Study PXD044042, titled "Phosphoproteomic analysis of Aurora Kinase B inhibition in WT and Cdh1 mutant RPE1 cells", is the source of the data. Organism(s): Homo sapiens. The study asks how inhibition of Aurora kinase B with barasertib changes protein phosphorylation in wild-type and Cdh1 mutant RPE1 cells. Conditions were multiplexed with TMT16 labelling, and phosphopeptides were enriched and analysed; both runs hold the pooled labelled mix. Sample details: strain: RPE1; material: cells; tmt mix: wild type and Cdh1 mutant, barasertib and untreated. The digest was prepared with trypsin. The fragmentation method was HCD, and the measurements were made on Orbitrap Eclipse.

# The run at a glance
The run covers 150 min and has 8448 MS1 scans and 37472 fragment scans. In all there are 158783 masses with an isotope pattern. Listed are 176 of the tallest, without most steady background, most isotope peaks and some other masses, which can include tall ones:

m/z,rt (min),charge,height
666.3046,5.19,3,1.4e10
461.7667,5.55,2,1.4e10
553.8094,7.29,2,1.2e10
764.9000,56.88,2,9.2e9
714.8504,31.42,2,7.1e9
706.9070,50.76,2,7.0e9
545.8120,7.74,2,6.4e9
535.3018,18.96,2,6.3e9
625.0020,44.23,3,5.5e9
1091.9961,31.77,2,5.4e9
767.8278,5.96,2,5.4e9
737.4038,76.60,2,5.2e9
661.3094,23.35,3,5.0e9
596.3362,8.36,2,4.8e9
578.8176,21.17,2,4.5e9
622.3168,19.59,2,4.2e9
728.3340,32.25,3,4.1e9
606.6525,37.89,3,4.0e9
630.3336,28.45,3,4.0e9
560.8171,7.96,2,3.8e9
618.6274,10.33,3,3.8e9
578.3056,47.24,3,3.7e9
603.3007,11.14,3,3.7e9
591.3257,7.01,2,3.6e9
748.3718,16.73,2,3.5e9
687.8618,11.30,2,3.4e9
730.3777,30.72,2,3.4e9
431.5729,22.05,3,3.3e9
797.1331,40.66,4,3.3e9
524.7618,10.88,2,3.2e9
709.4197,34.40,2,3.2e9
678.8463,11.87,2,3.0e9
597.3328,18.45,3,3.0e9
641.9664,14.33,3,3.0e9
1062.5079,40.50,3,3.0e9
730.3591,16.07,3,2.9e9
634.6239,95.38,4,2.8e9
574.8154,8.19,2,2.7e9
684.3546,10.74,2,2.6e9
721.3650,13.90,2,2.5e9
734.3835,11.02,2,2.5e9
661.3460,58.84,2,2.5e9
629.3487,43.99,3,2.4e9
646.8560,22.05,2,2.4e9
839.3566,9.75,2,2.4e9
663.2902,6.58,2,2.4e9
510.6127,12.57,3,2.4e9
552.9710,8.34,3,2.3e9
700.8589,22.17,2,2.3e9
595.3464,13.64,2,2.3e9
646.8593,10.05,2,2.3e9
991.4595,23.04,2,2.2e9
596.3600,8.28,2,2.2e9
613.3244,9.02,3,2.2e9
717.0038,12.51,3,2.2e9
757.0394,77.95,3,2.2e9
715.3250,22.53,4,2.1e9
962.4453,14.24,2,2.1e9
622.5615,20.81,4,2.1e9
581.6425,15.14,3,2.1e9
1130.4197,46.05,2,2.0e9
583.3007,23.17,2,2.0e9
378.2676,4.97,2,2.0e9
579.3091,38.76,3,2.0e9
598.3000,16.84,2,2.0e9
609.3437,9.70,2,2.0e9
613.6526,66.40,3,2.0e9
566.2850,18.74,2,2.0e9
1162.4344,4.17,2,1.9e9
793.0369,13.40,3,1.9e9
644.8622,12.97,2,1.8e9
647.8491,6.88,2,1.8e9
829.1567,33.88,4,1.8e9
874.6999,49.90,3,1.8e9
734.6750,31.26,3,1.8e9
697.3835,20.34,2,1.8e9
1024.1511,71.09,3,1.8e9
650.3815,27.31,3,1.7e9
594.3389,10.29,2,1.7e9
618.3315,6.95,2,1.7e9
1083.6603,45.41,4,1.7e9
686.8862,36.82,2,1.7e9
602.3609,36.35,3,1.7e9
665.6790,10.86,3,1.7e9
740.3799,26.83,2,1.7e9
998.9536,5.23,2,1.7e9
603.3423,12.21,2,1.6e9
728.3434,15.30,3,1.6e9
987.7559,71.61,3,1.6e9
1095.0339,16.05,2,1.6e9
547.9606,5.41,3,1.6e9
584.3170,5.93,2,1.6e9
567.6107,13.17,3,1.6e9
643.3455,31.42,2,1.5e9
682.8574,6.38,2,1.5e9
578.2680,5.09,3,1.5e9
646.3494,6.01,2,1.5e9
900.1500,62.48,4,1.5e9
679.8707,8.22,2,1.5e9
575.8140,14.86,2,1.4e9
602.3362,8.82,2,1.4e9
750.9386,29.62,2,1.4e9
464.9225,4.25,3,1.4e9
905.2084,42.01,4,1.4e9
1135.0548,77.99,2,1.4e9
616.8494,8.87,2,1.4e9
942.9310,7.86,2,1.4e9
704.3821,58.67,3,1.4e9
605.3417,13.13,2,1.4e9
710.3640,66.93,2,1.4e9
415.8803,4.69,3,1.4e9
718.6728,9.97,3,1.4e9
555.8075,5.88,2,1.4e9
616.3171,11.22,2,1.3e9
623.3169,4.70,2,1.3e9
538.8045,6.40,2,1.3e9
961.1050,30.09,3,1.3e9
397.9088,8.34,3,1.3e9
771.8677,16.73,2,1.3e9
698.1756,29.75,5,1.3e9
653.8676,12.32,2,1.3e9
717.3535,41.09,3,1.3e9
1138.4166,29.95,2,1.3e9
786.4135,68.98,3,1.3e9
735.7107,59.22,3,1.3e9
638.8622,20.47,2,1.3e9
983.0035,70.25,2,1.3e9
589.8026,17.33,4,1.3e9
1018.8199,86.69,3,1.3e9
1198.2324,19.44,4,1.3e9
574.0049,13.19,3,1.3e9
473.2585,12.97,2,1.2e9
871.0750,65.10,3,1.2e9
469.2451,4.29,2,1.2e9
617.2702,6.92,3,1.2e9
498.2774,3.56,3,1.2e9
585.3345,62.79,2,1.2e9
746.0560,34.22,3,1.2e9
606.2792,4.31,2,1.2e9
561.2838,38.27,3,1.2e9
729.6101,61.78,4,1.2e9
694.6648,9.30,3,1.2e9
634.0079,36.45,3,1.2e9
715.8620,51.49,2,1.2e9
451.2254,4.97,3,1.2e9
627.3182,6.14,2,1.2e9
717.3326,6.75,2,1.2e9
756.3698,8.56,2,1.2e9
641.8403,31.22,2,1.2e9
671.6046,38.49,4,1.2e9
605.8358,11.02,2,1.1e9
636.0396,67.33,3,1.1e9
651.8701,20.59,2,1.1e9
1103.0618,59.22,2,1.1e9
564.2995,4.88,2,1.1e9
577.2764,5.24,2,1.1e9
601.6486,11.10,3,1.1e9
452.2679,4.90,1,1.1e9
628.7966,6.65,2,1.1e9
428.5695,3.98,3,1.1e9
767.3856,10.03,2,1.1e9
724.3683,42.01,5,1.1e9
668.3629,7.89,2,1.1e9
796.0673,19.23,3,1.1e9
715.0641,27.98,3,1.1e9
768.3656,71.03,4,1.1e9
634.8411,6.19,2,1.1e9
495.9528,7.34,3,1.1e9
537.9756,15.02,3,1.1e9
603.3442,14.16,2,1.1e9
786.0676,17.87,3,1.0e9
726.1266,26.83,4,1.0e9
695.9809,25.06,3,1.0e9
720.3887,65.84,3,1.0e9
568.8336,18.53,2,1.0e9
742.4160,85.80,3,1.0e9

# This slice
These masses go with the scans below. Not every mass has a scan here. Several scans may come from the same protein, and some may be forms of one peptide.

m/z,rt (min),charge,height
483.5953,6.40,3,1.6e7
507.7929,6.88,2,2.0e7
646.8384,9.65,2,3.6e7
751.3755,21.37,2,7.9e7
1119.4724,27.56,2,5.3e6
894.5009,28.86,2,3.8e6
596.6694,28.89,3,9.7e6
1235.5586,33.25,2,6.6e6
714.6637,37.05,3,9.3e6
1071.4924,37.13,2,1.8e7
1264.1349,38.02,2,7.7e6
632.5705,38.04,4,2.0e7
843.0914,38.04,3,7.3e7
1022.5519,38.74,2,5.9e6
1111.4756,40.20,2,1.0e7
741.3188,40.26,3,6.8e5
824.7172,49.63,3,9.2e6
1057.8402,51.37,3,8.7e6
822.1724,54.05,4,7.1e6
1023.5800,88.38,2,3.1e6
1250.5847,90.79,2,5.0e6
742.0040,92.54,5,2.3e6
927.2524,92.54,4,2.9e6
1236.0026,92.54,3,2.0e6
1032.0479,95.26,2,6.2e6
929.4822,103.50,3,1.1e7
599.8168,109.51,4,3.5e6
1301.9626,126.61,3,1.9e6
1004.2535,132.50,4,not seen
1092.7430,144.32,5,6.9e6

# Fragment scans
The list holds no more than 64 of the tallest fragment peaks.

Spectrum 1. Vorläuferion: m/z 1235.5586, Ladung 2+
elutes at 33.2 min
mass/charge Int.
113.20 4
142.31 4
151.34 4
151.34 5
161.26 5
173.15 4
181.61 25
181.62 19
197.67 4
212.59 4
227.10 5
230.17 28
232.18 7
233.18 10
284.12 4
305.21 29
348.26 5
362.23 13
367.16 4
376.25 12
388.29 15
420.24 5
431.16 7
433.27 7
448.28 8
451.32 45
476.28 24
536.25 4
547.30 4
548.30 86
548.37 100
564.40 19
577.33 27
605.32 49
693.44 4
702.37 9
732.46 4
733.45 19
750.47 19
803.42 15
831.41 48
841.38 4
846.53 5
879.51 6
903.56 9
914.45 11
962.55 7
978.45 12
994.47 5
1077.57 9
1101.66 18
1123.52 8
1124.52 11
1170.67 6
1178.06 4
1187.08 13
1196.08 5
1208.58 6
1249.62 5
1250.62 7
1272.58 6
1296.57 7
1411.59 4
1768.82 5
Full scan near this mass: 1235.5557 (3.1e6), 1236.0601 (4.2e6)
Rank 1: [TMTpro]-GNEPEYEGDDT[Phospho]EGELK[TMTpro], very strong
Peaks accounted for: intact tag 305.21, b1 362.23, a2 448.28, y1 451.32, b2 476.28, y2 564.40, a3 577.33, b3 605.32, y3 693.44, b4 702.37, y4-H2O 732.46, y4 750.47, a5 803.42, b5 831.41, y5 879.51, y6-H3PO4 962.55, b6 994.47, y7-H3PO4 1077.57, b7 1123.52, b7 M+1 1124.52, y9-H3PO4 1249.62, y9-H3PO4 M+1 1250.62

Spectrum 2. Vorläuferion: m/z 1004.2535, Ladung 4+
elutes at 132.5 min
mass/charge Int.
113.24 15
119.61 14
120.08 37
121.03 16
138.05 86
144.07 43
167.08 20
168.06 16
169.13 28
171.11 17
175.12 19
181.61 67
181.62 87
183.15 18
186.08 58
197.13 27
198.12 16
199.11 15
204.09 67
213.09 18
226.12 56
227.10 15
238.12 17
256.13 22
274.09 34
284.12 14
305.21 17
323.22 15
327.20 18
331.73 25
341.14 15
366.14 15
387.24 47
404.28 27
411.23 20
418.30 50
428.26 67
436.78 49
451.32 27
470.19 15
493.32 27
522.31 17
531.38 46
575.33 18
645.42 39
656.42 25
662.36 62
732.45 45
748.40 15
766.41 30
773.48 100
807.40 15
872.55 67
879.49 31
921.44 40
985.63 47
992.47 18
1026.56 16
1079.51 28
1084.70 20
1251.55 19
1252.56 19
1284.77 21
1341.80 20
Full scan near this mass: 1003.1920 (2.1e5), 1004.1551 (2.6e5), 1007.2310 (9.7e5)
Rank 1: [TMTpro]-LLNQVLVNLPTS[Phospho]ISQQTIAETDGDSAGSDSFPVGR, very weak; [TMTpro]-LLNQVLVNLPTSIS[Phospho]QQTIAETDGDSAGSDSFPVGR, very weak; [TMTpro]-LLNQVLVNLPT[Phospho]SISQQTIAETDGDSAGSDSFPVGR, very weak; [TMTpro]-LLNQVLVNLPTSISQQTIAET[Phospho]DGDSAGSDSFPVGR, very weak
Peaks accounted for (best match): Imm-F 120.08, y1 175.12, intact tag 305.21, int(LVN) 327.20, y4-NH3 411.23, b1 418.30, y4 428.26, b2 531.38, y5 575.33, b3 645.42, y6 662.36, b4 773.48, b5 872.55, y9 921.44, b6 985.63, y10 992.47, y11 1079.51, b7 1084.70, y13 1251.55, y13 M+1 1252.56

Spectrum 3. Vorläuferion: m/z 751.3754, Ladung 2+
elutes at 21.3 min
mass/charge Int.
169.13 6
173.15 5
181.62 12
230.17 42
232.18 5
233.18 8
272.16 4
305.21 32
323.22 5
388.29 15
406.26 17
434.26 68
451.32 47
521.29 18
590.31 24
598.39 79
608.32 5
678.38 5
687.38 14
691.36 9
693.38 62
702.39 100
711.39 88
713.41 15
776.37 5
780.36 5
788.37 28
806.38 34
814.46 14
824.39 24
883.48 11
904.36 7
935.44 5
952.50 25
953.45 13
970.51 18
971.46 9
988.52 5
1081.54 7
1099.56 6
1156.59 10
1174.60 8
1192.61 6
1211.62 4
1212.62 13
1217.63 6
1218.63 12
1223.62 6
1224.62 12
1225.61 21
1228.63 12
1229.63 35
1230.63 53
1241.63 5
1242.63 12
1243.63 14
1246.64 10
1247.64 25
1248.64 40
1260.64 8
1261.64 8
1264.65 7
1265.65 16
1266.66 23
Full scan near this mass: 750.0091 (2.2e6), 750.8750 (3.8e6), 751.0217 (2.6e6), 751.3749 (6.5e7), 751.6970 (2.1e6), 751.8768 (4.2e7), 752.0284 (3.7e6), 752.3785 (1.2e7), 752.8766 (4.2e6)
Rank 1: [TMTpro]-ESS[Phospho]TDFK[TMTpro], moderate; [TMTpro]-ESST[Phospho]DFK[TMTpro], very weak
Peaks accounted for (best match): intact tag 305.21, a1 406.26, b1 434.26, y1 451.32, b2 521.29, b3-H3PO4 590.31, y2 598.39, b4-H3PO4 691.36, precursor-H3PO4++ 702.39, y3 713.41, b5-H3PO4 806.38, y4 814.46, y5-H3PO4 883.48, b5 904.36, b6-H3PO4 953.45, y6-H3PO4 970.51

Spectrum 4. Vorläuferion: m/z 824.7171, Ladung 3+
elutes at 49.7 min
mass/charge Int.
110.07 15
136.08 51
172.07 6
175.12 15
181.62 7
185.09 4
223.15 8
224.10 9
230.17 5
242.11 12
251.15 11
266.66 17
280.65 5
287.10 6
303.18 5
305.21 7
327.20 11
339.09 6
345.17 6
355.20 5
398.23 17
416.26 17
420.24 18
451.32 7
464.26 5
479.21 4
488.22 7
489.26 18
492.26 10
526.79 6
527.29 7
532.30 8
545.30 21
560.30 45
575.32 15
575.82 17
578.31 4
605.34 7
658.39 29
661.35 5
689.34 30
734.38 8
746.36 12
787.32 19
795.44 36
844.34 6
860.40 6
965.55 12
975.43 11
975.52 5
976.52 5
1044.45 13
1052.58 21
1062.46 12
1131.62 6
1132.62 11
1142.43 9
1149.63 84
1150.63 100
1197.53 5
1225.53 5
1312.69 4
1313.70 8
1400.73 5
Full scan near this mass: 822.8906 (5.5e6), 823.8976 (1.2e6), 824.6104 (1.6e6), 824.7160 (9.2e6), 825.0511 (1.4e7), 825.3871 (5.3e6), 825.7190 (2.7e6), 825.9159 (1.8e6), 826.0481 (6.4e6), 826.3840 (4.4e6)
Rank 1: [TMTpro]-DS[Phospho]AEGNDSYPSGIHLELQR, very strong
Peaks accounted for: Imm-H 110.07, Imm-Y 136.08, int(GN) 172.07, y1 175.12, int(PS) 185.09, int(IH-CO) 223.15, int(PSG-H2O) 224.10, int(PSG) 242.11, int(IH) 251.15, int(GND) 287.10, y2 303.18, intact tag 305.21, int(PSGI) 355.20, y6++ 398.23, y3 416.26, b1 420.24, b2-H3PO4 489.26, int(PSGIH) 492.26, y9++ 526.79, y4-H2O 527.29, y4 545.30, b3-H3PO4 560.30, y10++ 575.32, y10++ M+1 575.82, int(PSGIHL) 605.34, y5 658.39, b4-H3PO4 689.34, b5-H3PO4 746.36, b4 787.32, y6 795.44, b5 844.34, b6-H3PO4 860.40, y8 965.55, b7-H3PO4 975.43, y9 1052.58, b8-H3PO4 1062.46, y10-H2O 1131.62, y10-NH3 1132.62, b8-H2O 1142.43, y10 1149.63, y10 M+1 1150.63, b9-H3PO4 1225.53, y11 1312.69

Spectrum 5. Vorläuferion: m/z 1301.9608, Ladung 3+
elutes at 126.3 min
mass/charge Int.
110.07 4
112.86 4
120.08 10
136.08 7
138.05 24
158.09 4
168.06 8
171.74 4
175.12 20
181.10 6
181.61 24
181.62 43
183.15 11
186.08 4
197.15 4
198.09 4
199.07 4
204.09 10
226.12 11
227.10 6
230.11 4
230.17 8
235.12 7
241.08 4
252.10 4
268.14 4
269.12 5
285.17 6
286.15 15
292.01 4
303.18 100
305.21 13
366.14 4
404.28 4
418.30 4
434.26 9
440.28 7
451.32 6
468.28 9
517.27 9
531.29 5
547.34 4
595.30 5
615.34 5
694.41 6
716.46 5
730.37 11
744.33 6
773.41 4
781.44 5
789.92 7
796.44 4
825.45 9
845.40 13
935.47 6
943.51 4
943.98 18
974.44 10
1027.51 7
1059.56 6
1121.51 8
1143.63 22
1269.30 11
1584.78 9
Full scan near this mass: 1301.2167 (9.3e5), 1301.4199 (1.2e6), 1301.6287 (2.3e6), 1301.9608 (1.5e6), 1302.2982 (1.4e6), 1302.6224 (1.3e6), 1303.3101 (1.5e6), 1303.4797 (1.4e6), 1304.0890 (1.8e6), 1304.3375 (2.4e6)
Rank 1: [TMTpro]-YFDDEFTAQSITIT[Phospho]PPDRYDSLGLLELDQR with an M+1 precursor, weak; [TMTpro]-YFDDEFTAQS[Phospho]ITITPPDRYDSLGLLELDQR with an M+1 precursor, very weak; [TMTpro]-YFDDEFT[Phospho]AQSITITPPDRYDSLGLLELDQR with an M+1 precursor, very weak; [TMTpro]-YFDDEFTAQSIT[Phospho]ITPPDRYDSLGLLELDQR with an M+1 precursor, very weak
Peaks accounted for (best match): Imm-F 120.08, Imm-Y 136.08, y1-NH3 158.09, y1 175.12, y2-H2O 285.17, y2-NH3 286.15, y2 303.18, intact tag 305.21, a1 440.28, b1 468.28, y4 531.29, b2 615.34, b3 730.37, int(PPDRYD) 744.33, y6 773.41, b4 845.40, y16-NH3++ 935.47, y8 943.51, y16++ 943.98, b5 974.44, b6 1121.51, y10 1143.63

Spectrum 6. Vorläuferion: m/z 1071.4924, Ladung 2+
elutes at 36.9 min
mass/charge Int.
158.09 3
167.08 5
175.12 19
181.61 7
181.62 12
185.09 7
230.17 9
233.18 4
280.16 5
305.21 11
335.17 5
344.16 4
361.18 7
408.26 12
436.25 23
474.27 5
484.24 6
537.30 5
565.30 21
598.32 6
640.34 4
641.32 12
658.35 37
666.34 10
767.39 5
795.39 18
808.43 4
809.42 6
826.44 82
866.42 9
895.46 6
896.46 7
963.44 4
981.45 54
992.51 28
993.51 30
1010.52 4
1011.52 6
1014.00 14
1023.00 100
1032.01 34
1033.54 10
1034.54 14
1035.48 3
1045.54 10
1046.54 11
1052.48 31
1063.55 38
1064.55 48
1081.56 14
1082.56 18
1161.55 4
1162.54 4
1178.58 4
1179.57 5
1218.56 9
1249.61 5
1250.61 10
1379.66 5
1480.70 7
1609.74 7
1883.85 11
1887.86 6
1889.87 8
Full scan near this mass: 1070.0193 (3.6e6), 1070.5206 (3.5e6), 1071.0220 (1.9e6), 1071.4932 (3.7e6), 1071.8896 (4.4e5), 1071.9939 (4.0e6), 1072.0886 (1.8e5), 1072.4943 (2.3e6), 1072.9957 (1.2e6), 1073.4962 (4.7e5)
Rank 1: [TMTpro]-METEADAPS[Phospho]PAPSLGER, very strong
Peaks accounted for: y1-NH3 158.09, int(PS-H2O) 167.08, y1 175.12, int(PS) 185.09, intact tag 305.21, y3-NH3 344.16, y3 361.18, a1 408.26, b1 436.25, y4 474.27, int(PSLGE) 484.24, a2 537.30, b2 565.30, y6-H2O 640.34, y6-NH3 641.32, y6 658.35, b3 666.34, a4 767.39, b4 795.39, y8-H2O 808.43, y8-NH3 809.42, y8 826.44, b5 866.42, y9-H3PO4 895.46, b6-H2O 963.44, b6 981.45, y10-H3PO4 992.51, y10-H3PO4 M+1 993.51, b7 1052.48, y11-H3PO4 1063.55, y11-H3PO4 M+1 1064.55, y12-H3PO4 1178.58, y12-H3PO4 M+1 1179.57, b9-H3PO4 1218.56, y13-H3PO4 1249.61

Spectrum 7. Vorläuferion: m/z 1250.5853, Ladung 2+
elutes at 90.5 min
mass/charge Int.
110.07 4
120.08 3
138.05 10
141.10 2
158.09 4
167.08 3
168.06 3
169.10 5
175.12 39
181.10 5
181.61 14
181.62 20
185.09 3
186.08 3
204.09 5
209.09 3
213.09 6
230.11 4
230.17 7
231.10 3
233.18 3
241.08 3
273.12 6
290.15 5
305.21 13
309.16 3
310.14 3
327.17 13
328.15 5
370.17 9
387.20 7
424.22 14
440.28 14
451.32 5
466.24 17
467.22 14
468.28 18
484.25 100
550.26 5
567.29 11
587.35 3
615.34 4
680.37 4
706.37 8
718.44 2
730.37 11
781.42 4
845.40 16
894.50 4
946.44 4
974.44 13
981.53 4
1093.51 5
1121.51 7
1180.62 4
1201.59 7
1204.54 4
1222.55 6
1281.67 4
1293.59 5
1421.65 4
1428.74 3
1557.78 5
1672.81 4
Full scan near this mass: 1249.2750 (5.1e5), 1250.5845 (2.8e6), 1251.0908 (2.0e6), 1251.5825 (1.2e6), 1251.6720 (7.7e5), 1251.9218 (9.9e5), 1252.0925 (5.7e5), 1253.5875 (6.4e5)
Rank 1: [TMTpro]-YFDDEFTAQSITIT[Phospho]PPDR, very strong
Peaks accounted for: Imm-F 120.08, y1-NH3 158.09, y1 175.12, int(PD-CO) 185.09, int(PD) 213.09, y2-NH3 273.12, y2 290.15, intact tag 305.21, int(PPD) 310.14, y3-NH3 370.17, y3 387.20, a1 440.28, y4-H2O 466.24, y4-NH3 467.22, b1 468.28, y4 484.25, y5-H3PO4 567.29, a2 587.35, b2 615.34, y6-H3PO4 680.37, b3 730.37, y7-H3PO4 781.42, b4 845.40, y8-H3PO4 894.50, a5 946.44, b5 974.44, y9-H3PO4 981.53, a6 1093.51, b6 1121.51, y11-H3PO4 1180.62, precursor-H3PO4++ 1201.59, b7-H2O 1204.54, b7 1222.55, y12-H3PO4 1281.67, b8 1293.59, b9 1421.65, y13-H3PO4 1428.74, y14-H3PO4 1557.78, y15-H3PO4 1672.81

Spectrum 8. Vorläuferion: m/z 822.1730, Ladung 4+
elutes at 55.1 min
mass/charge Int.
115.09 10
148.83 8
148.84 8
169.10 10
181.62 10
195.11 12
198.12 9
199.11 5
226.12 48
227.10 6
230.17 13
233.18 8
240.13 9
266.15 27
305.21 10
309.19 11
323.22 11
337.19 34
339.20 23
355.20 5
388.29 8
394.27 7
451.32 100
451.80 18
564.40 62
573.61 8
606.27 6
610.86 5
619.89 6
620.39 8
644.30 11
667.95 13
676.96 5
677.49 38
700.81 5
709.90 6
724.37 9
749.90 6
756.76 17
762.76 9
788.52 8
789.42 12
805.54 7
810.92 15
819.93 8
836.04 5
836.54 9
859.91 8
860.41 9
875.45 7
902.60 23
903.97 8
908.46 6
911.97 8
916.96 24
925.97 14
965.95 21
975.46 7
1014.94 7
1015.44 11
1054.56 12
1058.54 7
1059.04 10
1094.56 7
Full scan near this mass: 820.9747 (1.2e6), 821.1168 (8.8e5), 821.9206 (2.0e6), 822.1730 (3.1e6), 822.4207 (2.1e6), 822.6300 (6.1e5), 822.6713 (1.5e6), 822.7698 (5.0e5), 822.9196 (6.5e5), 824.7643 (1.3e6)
Rank 1: none found

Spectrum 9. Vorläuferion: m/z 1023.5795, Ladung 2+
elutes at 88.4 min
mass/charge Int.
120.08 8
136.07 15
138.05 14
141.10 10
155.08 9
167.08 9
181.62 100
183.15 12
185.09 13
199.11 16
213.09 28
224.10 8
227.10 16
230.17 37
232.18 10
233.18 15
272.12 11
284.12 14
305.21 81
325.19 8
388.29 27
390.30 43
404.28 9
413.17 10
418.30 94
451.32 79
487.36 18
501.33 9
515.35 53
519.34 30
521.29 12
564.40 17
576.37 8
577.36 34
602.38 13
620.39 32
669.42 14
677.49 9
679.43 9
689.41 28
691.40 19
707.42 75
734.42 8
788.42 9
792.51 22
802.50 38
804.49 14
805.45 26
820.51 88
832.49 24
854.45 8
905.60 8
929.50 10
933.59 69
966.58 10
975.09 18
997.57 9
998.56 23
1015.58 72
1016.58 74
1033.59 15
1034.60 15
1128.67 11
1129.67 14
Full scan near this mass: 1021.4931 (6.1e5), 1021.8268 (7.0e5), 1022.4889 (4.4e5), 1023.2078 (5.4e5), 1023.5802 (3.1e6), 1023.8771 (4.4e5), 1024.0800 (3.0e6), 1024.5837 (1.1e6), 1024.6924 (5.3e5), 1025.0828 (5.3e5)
Rank 1: [TMTpro]-ITTSLLPINNGS[Phospho]K[TMTpro], very strong
Peaks accounted for: intact tag 305.21, int(PIN) 325.19, a1 390.30, b1 418.30, y1 451.32, b2-H2O 501.33, b2 519.34, y3-H3PO4 577.36, b3-H2O 602.38, b3 620.39, a4 679.43, b4-H2O 689.41, y4-H3PO4 691.40, b4 707.42, a5 792.51, b5-H2O 802.50, y5-H3PO4 805.45, b5 820.51, a6 905.60, b6 933.59, y7-H3PO4 1015.58, y7-H3PO4 M+1 1016.58, y8-H3PO4 1128.67, y8-H3PO4 M+1 1129.67

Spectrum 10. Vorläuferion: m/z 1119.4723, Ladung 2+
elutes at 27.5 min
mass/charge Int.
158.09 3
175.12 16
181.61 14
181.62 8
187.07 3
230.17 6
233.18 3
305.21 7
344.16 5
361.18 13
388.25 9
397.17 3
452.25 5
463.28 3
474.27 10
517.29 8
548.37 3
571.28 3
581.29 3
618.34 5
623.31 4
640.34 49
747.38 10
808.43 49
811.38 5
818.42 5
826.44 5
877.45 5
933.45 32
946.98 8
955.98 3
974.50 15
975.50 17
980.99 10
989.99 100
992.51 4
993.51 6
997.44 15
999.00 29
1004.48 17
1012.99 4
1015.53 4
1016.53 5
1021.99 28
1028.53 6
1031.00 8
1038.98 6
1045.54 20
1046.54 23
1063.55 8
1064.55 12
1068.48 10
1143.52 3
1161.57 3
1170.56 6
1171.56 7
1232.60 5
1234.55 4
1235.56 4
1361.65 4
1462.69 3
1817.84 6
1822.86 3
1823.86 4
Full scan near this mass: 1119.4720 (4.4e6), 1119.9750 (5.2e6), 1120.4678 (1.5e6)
Compared with scan 6, the neutral mass is about 95.96 Da heavier. Recurring here: scan 6's y1, y3 and y4.
Rank 1: [TMTpro]-M[Oxidation]ETEADAPS[Phospho]PAPS[Phospho]LGER, very strong
Peaks accounted for: y1-NH3 158.09, y1 175.12, intact tag 305.21, y3-NH3 344.16, y3 361.18, b1 452.25, y4 474.27, b2-CH4SO 517.29, b2 581.29, b3-CH4SO 618.34, y6-H3PO4 640.34, b4-CH4SO 747.38, y8-H3PO4 808.43, b4 811.38, b5-CH4SO 818.42, b6-CH4SO 933.45, b6 997.44, b7-CH4SO 1004.48, b7 1068.48, y11-H3PO4 1143.52, b9-H3PO4 1234.55, b9-H3PO4 M+1 1235.56

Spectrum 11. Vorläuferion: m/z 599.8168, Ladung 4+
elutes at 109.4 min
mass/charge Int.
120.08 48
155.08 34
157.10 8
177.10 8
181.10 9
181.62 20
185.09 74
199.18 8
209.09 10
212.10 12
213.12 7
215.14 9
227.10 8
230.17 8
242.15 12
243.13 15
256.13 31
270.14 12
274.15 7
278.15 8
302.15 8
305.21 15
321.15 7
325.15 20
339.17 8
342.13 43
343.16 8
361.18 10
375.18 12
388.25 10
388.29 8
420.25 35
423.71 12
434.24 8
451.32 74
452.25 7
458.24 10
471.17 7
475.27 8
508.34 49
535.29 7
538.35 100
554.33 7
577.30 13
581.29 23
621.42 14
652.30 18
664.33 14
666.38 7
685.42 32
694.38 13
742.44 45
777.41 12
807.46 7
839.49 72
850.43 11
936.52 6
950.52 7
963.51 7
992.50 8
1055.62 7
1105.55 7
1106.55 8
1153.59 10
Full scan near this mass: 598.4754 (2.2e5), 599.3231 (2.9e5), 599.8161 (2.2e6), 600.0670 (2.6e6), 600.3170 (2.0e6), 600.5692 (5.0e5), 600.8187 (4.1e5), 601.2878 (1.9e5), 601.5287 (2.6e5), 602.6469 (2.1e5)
Rank 1: [Acetyl]-AAASVT[Phospho]PPGSLELLQPGFSK[TMTpro], moderate; [Acetyl]-AAASVTPPGS[Phospho]LELLQPGFSK[TMTpro], very weak
Peaks accounted for (best match): Imm-F 120.08, int(PG) 155.08, a2 157.10, b2 185.09, int(LE-CO) 215.14, int(LQ) 242.15, int(LE) 243.13, b3 256.13, int(PGF) 302.15, intact tag 305.21, b4-H2O 325.15, int(PPGS) 339.17, b4 343.16, y5++ 420.25, y1 451.32, int(PPGSL) 452.25, y6-H2O++ 475.27, y2 538.35, int(PPGSLE) 581.29, y3 685.42, y4 742.44, y5 839.49, y6-NH3 950.52, b12-H3PO4 1105.55, b12-H3PO4 M+1 1106.55

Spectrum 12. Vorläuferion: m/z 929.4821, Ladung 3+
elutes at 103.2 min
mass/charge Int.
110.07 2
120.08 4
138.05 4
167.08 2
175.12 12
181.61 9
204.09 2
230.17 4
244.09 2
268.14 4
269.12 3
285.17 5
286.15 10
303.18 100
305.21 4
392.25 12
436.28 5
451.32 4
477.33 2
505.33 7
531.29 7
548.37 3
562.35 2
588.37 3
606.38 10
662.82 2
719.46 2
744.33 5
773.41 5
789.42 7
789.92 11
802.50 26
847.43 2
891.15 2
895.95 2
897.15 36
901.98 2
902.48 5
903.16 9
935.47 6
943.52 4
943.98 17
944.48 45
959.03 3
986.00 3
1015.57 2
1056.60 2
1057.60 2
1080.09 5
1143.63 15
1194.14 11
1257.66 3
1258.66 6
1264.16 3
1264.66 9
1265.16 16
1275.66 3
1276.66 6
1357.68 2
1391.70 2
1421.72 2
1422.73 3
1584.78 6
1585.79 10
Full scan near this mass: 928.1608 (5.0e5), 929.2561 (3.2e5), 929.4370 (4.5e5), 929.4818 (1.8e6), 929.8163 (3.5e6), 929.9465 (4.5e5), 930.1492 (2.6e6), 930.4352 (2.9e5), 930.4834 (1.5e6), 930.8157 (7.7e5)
Rank 1: [TMTpro]-SITIT[Phospho]PPDRYDSLGLLELDQR, very strong
Peaks accounted for: y1 175.12, int(DQ) 244.09, y2-H2O 285.17, y2-NH3 286.15, y2 303.18, intact tag 305.21, b1 392.25, a2 477.33, b2 505.33, y4 531.29, b3-H2O 588.37, b3 606.38, b4 719.46, int(PPDRYD) 744.33, y6 773.41, y13++ 789.42, y13++ M+1 789.92, b5-H3PO4 802.50, b14-H3PO4++ 901.98, b14-H3PO4++ M+1 902.48, y16-NH3++ 935.47, y8 943.52, y16++ 943.98, y9 1056.60, y9 M+1 1057.60, y10 1143.63, y11 1258.66, y12 1421.72, y12 M+1 1422.73

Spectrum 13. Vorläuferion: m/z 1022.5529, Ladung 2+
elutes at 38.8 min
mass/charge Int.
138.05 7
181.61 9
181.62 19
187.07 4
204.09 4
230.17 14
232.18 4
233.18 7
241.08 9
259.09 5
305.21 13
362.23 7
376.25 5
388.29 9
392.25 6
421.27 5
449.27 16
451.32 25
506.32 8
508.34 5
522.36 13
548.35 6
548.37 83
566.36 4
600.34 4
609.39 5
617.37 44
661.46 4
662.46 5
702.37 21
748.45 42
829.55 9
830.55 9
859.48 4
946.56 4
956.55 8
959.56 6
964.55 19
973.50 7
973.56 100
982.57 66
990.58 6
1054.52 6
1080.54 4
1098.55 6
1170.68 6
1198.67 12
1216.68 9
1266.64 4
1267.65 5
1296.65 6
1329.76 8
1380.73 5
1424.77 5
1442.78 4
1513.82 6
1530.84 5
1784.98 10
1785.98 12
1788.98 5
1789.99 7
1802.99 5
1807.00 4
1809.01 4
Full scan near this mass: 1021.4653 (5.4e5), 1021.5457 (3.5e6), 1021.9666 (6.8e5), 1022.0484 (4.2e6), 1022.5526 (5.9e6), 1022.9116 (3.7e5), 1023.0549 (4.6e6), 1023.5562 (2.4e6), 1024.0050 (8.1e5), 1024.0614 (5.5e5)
Rank 1: [TMTpro]-SRS[Phospho]PLELEPEAK[TMTpro], very strong
Peaks accounted for: intact tag 305.21, b1 392.25, y1 451.32, y2 522.36, b2 548.35, b3-H3PO4 617.37, y4 748.45, y5-H2O 859.48, b6-H3PO4 956.55, precursor-H3PO4++ 973.56, y6 990.58, b6 1054.52, b8-H3PO4 1198.67, b8 1296.65, y9 1329.76, b10-H3PO4 1424.77

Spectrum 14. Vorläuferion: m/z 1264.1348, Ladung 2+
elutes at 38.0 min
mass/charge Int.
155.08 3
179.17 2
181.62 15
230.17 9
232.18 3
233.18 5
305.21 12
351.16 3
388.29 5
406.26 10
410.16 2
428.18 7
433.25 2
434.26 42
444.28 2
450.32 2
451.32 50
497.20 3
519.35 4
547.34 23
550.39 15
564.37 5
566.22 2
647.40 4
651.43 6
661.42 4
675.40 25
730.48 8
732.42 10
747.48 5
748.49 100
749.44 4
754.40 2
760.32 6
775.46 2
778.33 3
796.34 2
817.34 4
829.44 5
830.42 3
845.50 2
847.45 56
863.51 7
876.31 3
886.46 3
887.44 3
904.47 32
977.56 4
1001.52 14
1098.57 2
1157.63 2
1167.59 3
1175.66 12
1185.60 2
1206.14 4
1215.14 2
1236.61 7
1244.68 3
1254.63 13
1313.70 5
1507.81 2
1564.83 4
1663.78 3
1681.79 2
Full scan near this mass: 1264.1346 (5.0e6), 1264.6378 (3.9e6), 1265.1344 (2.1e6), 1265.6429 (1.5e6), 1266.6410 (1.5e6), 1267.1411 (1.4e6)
Rank 1: [TMTpro]-ELQGDGPPSS[Phospho]PTNDPTVK[TMTpro], very strong
Peaks accounted for: int(GP) 155.08, intact tag 305.21, a1 406.26, int(PTND) 428.18, b1 434.26, y1 451.32, a2 519.35, b2 547.34, y2 550.39, a3 647.40, y3 651.43, b3 675.40, y4-H2O 730.48, b4 732.42, y4 748.49, b5-H2O 829.44, b5-NH3 830.42, y5-H2O 845.50, b5 847.45, y5 863.51, b6-H2O 886.46, b6-NH3 887.44, b6 904.47, y6 977.56, b7 1001.52, b8 1098.57, y8-H2O 1157.63, b9-H2O 1167.59, y8 1175.66, b9 1185.60, precursor-H3PO4++ 1215.14, y9-H3PO4 1244.68, b10-H3PO4 1254.63, y13-NH3 1663.78, b14-H3PO4 1681.79

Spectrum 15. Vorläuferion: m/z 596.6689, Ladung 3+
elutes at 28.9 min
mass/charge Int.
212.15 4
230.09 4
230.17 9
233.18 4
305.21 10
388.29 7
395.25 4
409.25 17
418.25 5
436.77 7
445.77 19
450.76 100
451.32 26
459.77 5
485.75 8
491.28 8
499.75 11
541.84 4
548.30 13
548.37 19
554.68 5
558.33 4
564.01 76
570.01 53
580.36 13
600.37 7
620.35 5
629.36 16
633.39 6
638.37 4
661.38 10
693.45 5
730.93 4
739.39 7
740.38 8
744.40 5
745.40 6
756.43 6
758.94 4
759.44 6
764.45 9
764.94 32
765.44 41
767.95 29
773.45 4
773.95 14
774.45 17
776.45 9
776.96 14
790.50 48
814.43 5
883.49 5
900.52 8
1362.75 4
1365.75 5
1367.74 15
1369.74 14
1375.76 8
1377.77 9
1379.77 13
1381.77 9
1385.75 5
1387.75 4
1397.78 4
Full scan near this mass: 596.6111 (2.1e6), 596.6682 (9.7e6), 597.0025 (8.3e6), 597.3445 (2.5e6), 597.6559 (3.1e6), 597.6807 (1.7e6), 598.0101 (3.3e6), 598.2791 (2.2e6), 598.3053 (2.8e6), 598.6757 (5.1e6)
Rank 1: [TMTpro]-GEGIRT[Phospho]PLEK[TMTpro], very strong
Peaks accounted for: intact tag 305.21, b5++ 409.25, b6-H3PO4++ 450.76, y1 451.32, b2 491.28, b6++ 499.75, b3 548.30, precursor-H3PO4+++ 564.01, y2 580.36, y8-H3PO4++ 600.37, b9-H3PO4++ 620.35, a4 633.39, b4 661.38, y3 693.45, y4 790.50, b6-H3PO4 900.52

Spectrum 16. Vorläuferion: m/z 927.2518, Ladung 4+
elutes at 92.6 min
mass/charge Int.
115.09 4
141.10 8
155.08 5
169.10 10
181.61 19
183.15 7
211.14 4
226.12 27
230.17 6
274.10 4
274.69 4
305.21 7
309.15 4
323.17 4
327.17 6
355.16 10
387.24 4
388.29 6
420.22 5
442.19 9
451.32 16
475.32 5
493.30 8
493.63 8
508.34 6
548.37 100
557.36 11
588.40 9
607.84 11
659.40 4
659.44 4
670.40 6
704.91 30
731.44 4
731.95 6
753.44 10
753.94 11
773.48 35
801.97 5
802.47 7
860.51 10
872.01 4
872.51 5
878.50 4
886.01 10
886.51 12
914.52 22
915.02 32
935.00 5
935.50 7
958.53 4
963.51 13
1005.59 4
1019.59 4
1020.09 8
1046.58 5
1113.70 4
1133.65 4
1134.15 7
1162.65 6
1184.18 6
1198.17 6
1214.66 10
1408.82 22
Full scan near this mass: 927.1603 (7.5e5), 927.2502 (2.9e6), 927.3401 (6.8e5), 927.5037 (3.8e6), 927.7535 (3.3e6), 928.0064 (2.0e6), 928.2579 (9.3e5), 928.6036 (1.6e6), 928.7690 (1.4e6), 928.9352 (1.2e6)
Rank 1: [TMTpro]-GLLAQGLRPES[Phospho]PPPAGPLLNGAPAGESPQPK[TMTpro] with an M+1 precursor, strong
Peaks accounted for: int(PA-CO) 141.10, int(GP) 155.08, int(PA) 169.10, int(PL-CO) 183.15, int(PL) 211.14, int(PQ) 226.12, int(GES) 274.10, y2++ 274.69, intact tag 305.21, int(PQP) 323.17, int(PAGE) 355.16, y4++ 387.24, int(PPPAG) 420.22, int(ESPQ) 442.19, y1 451.32, b2 475.32, y2 548.37, b8++ 557.36, b3 588.40, y9++ 607.84, y3-NH3 659.40, b4 659.44, b10++ 670.40, b11-H3PO4++ 704.91, b12-H3PO4++ 753.44, b12-H3PO4++ M+1 753.94, y4 773.48, b13-H3PO4++ 801.97, b13-H3PO4++ M+1 802.47, y5 860.51, b15-H3PO4++ 886.01, b15-H3PO4++ M+1 886.51, b16-H3PO4++ 914.52, b16-H3PO4++ M+1 915.02, b15++ 935.00, b15++ M+1 935.50, b16++ 963.51, b18-H3PO4++ 1019.59, b18-H3PO4++ M+1 1020.09, y7 1046.58, b8 1113.70, y9 1214.66, b11-H3PO4 1408.82

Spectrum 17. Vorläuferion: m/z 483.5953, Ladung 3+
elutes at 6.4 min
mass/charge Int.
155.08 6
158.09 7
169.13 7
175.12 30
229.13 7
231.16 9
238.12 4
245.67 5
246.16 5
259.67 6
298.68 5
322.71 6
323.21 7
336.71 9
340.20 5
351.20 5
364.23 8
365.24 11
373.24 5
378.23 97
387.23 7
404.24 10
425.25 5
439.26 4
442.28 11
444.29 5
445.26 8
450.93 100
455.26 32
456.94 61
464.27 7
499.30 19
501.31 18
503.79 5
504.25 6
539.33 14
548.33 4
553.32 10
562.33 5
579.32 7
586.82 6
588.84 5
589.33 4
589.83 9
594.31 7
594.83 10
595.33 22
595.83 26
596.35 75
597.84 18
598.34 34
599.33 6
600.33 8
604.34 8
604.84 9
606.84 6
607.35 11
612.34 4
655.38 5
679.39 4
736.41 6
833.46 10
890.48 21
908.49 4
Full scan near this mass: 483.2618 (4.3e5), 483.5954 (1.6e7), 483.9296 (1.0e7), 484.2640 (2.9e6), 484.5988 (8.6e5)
Rank 1: [TMTpro]-RGPGT[Phospho]PGPVAR, very strong
Peaks accounted for: int(GP) 155.08, y1-NH3 158.09, y1 175.12, y2-NH3 229.13, b1++ 231.16, y2 246.16, b2++ 259.67, y6++ 298.68, b4++ 336.71, y7-H3PO4++ 340.20, int(PGPV) 351.20, b5-H3PO4++ 378.23, y4-NH3 425.25, y4 442.28, precursor-H3PO4+++ 450.93, b7-H3PO4++ 455.26, y5 499.30, b2-NH3 501.31, b8-H3PO4++ 503.79, b7++ 504.25, b9-H3PO4++ 553.32, y6-NH3 579.32, b10-H3PO4++ 588.84, y6 596.35, b4-NH3 655.38, y7-H3PO4 679.39, y8-H3PO4 736.41, y9-H3PO4 833.46, y10-H3PO4 890.48

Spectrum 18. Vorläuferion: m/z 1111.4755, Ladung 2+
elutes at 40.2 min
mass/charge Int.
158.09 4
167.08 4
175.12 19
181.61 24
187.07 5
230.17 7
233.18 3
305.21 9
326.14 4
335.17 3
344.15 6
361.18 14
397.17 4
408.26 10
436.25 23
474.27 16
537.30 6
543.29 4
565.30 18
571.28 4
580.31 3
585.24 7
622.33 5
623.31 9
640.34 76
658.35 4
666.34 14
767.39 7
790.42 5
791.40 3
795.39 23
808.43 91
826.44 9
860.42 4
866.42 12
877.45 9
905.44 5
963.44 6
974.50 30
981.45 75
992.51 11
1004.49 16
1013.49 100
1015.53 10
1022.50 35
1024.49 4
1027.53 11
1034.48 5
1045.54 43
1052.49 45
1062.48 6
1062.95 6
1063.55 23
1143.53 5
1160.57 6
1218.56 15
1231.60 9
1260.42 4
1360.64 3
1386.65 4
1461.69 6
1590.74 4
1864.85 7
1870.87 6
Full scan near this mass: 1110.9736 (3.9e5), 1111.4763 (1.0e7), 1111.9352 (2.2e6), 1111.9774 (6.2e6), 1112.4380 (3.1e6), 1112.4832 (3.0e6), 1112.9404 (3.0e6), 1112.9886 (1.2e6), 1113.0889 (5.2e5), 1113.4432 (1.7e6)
Against scan 6, the neutral mass is about 79.97 Da heavier. The peaks in common include that scan's b3, b4, b5, b6, b7, y1, y3 and y4.
Rank 1: [TMTpro]-METEADAPS[Phospho]PAPS[Phospho]LGER, very strong
Peaks accounted for: y1-NH3 158.09, y1 175.12, int(AD) 187.07, intact tag 305.21, y3-NH3 344.15, y3 361.18, a1 408.26, b1 436.25, y4 474.27, a2 537.30, y5-H3PO4 543.29, b2 565.30, y6-H3PO4 640.34, b3 666.34, a4 767.39, b4 795.39, y8-H3PO4 808.43, b5 866.42, b6-H2O 963.44, b6 981.45, a7 1024.49, b7-H2O 1034.48, b7 1052.49, precursor-H3PO4++ 1062.48, b9-H3PO4 1218.56, b11-H3PO4 1386.65

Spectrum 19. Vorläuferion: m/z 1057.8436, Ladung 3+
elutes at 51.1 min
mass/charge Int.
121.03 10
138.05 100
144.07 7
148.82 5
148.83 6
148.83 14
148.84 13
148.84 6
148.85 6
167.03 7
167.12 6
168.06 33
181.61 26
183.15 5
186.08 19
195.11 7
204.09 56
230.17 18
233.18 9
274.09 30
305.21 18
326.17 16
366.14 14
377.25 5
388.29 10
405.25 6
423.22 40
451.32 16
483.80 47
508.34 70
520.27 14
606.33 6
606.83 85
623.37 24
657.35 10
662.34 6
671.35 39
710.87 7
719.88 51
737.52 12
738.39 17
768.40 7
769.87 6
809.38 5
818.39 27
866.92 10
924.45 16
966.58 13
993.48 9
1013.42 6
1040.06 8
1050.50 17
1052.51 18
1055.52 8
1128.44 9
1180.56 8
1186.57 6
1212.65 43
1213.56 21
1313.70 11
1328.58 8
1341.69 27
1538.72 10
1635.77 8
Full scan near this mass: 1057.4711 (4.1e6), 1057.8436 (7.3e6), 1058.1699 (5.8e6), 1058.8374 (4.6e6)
Rank 1: [TMTpro]-K[TMTpro]NDMDEPPPLDYGS[Phospho]GEDDGK[TMTpro], very strong
Peaks accounted for: int(PP-CO) 167.12, int(PP) 195.11, intact tag 305.21, int(PLD) 326.17, int(PPPL) 405.25, int(PPLD) 423.22, y1 451.32, b3++ 483.80, y2 508.34, int(PPPLD) 520.27, b5++ 606.83, y3 623.37, b6-H2O++ 662.34, b6++ 671.35, b7-H2O++ 710.87, b7++ 719.88, b1 737.52, y4 738.39, b8++ 768.40, y12-H3PO4++ 769.87, y13-H3PO4++ 818.39, y14-H3PO4++ 866.92, y6 924.45, b3 966.58, y7-H3PO4 993.48, y8-H3PO4 1050.50, b5 1212.65, y9-H3PO4 1213.56, a6 1313.70, y10-H3PO4 1328.58, b6 1341.69, y12-H3PO4 1538.72, y13-H3PO4 1635.77

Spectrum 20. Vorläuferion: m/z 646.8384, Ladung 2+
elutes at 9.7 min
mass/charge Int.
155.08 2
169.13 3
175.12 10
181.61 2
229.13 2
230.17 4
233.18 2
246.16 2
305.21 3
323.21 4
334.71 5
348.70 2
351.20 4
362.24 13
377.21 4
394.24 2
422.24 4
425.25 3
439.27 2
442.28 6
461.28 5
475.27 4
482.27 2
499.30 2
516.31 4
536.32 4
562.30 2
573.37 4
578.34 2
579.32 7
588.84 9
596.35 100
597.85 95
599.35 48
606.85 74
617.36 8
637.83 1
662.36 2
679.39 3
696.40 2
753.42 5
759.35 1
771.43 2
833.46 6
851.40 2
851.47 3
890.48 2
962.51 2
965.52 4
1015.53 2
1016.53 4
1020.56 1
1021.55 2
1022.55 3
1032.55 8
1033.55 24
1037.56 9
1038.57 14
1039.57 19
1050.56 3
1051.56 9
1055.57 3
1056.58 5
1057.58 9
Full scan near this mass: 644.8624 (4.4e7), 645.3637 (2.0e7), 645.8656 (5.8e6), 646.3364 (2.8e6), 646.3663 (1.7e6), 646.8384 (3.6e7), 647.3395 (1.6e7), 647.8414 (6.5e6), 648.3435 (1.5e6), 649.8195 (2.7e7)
Against scan 17, the neutral mass is about 156.10 Da lighter. Recurring here: scan 17's y1, y2, y4, y5 and y6.
Rank 1: [TMTpro]-GPGT[Phospho]PGPVAR, very strong
Peaks accounted for: int(PG) 155.08, y1 175.12, y2-NH3 229.13, y2 246.16, intact tag 305.21, int(PGPV) 351.20, b1 362.24, int(PGPVA) 422.24, y4-NH3 425.25, y4 442.28, y5-NH3 482.27, y5 499.30, b3 516.31, y6-NH3 579.32, y6 596.35, precursor-H3PO4++ 597.85, b4-H3PO4 599.35, precursor-H2O++ 637.83, y7-H3PO4 679.39, b5-H3PO4 696.40, b6-H3PO4 753.42, y7-H2O 759.35, y9-H3PO4 833.46, b6 851.40

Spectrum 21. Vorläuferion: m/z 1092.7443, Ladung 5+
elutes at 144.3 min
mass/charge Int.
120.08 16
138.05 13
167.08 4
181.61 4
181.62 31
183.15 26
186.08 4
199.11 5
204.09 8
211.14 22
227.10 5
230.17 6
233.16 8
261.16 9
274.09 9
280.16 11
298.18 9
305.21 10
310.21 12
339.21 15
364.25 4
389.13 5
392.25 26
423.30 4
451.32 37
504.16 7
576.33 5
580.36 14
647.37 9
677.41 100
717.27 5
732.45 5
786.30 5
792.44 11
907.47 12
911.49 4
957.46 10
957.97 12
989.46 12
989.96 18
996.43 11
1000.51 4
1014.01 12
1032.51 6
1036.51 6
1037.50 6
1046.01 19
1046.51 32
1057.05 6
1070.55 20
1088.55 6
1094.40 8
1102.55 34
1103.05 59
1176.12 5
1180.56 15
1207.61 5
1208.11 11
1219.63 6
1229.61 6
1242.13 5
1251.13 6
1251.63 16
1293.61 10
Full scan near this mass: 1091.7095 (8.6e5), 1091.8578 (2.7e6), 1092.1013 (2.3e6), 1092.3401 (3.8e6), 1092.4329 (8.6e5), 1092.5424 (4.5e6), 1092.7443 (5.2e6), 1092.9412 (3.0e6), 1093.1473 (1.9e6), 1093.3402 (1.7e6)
Rank 1: not identified

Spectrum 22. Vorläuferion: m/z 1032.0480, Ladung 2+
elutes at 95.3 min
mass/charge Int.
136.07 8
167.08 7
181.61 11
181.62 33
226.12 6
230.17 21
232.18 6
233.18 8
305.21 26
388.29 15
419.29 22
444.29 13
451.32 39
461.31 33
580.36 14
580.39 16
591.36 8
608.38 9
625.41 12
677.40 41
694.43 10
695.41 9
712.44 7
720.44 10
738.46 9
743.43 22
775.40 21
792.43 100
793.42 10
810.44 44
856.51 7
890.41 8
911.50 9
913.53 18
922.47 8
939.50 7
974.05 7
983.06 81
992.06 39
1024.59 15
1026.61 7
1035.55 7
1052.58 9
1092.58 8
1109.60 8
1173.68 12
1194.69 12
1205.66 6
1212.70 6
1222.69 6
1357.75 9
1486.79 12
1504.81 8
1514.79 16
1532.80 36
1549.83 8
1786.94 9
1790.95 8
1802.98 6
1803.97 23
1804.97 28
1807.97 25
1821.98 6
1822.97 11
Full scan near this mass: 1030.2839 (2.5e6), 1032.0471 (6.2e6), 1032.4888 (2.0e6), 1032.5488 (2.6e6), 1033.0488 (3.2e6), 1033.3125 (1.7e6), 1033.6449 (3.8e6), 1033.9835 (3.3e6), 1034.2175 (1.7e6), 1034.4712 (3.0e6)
Rank 1: [TMTpro]-RFS[Phospho]DFLGLYEK[TMTpro], very strong
Peaks accounted for: Imm-Y 136.07, intact tag 305.21, y1 451.32, b1 461.31, y2 580.36, a2 580.39, b2-NH3 591.36, b2 608.38, b3-H3PO4 677.40, y3 743.43, b4-H3PO4 792.43, y4 856.51, b4 890.41, y5 913.53, b5-H3PO4 939.50, precursor-H3PO4++ 983.06, y6 1026.61, b6-H3PO4 1052.58, b7-H3PO4 1109.60, y7 1173.68, b8-H3PO4 1222.69, y10-H3PO4 1504.81, b10-H3PO4 1514.79

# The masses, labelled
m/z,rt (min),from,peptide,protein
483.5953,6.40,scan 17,[TMTpro]-RGPGT[Phospho]PGPVAR,ARL6IP6
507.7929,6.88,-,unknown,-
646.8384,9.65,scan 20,[TMTpro]-GPGT[Phospho]PGPVAR,ARL6IP6
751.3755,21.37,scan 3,[TMTpro]-ESS[Phospho]TDFK[TMTpro] (site uncertain),SLC26A2
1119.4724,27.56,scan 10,[TMTpro]-M[Oxidation]ETEADAPS[Phospho]PAPS[Phospho]LGER,CHD3
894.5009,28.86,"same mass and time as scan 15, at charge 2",[TMTpro]-GEGIRT[Phospho]PLEK[TMTpro],CHD3
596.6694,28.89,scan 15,[TMTpro]-GEGIRT[Phospho]PLEK[TMTpro],CHD3
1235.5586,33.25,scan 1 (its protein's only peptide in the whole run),[TMTpro]-GNEPEYEGDDT[Phospho]EGELK[TMTpro],MAP3K4 (rests on one peptide)
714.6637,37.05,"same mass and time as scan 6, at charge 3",[TMTpro]-METEADAPS[Phospho]PAPSLGER,CHD3
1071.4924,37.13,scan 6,[TMTpro]-METEADAPS[Phospho]PAPSLGER,CHD3
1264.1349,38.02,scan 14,[TMTpro]-ELQGDGPPSS[Phospho]PTNDPTVK[TMTpro],CHD3
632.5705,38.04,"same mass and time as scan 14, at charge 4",[TMTpro]-ELQGDGPPSS[Phospho]PTNDPTVK[TMTpro],CHD3
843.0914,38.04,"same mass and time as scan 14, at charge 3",[TMTpro]-ELQGDGPPSS[Phospho]PTNDPTVK[TMTpro],CHD3
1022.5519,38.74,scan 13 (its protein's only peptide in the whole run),[TMTpro]-SRS[Phospho]PLELEPEAK[TMTpro],DDB2 (rests on one peptide)
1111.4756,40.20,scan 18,[TMTpro]-METEADAPS[Phospho]PAPS[Phospho]LGER,CHD3
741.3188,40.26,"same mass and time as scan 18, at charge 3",[TMTpro]-METEADAPS[Phospho]PAPS[Phospho]LGER,CHD3
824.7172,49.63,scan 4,[TMTpro]-DS[Phospho]AEGNDSYPSGIHLELQR,SLC26A2
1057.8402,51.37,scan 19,[TMTpro]-K[TMTpro]NDMDEPPPLDYGS[Phospho]GEDDGK[TMTpro],CHD3
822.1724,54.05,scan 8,unknown,-
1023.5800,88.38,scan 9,[TMTpro]-ITTSLLPINNGS[Phospho]K[TMTpro],SNX1
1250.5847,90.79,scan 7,[TMTpro]-YFDDEFTAQSITIT[Phospho]PPDR,AKT2
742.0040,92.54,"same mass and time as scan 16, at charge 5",[TMTpro]-GLLAQGLRPES[Phospho]PPPAGPLLNGAPAGESPQPK[TMTpro] with an M+1 precursor,NIBAN2
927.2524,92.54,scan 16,[TMTpro]-GLLAQGLRPES[Phospho]PPPAGPLLNGAPAGESPQPK[TMTpro] with an M+1 precursor,NIBAN2
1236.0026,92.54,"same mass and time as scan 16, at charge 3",[TMTpro]-GLLAQGLRPES[Phospho]PPPAGPLLNGAPAGESPQPK[TMTpro] with an M+1 precursor,NIBAN2
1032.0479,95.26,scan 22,[TMTpro]-RFS[Phospho]DFLGLYEK[TMTpro],SNX1
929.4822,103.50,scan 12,[TMTpro]-SITIT[Phospho]PPDRYDSLGLLELDQR,AKT2
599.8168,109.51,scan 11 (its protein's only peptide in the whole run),[Acetyl]-AAASVT[Phospho]PPGSLELLQPGFSK[TMTpro] (site uncertain),TRAF2 (rests on one peptide)
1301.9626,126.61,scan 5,[TMTpro]-YFDDEFTAQSITIT[Phospho]PPDRYDSLGLLELDQR with an M+1 precursor (site uncertain),AKT2
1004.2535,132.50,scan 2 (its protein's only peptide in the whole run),[TMTpro]-LLNQVLVNLPTS[Phospho]ISQQTIAETDGDSAGSDSFPVGR (only a guess),"SLC31A2, if the peptide is right (rests on one peptide)"
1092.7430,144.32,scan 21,unknown,-

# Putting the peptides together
- Scans 3 and 4: 2 peptides of Sulfate transporter (SLC26A2, P50443). These scans cover residues 15-40 of its 739 residues.
- Scans 5, 7 and 12: 3 peptides of RAC-beta serine/threonine-protein kinase (AKT2, P31751). These scans cover residues 438-467 of its 481 residues.
- Scans 6, 10, 14, 15, 18 and 19: 4 peptides of Chromodomain-helicase-DNA-binding protein 3 (CHD3, Q12873). These scans cover residues 584-603, 704-721, 1564-1573 and 1593-1609 of its 2000 residues.
- Scans 9 and 22: 2 peptides of Sorting nexin-1 (SNX1, Q13596). These scans cover residues 61-73 and 186-196 of its 522 residues.
- Scans 17 and 20: 2 peptides of ADP-ribosylation factor-like protein 6-interacting protein 6 (ARL6IP6, Q8N6S5). These scans cover residues 15-25 of its 226 residues.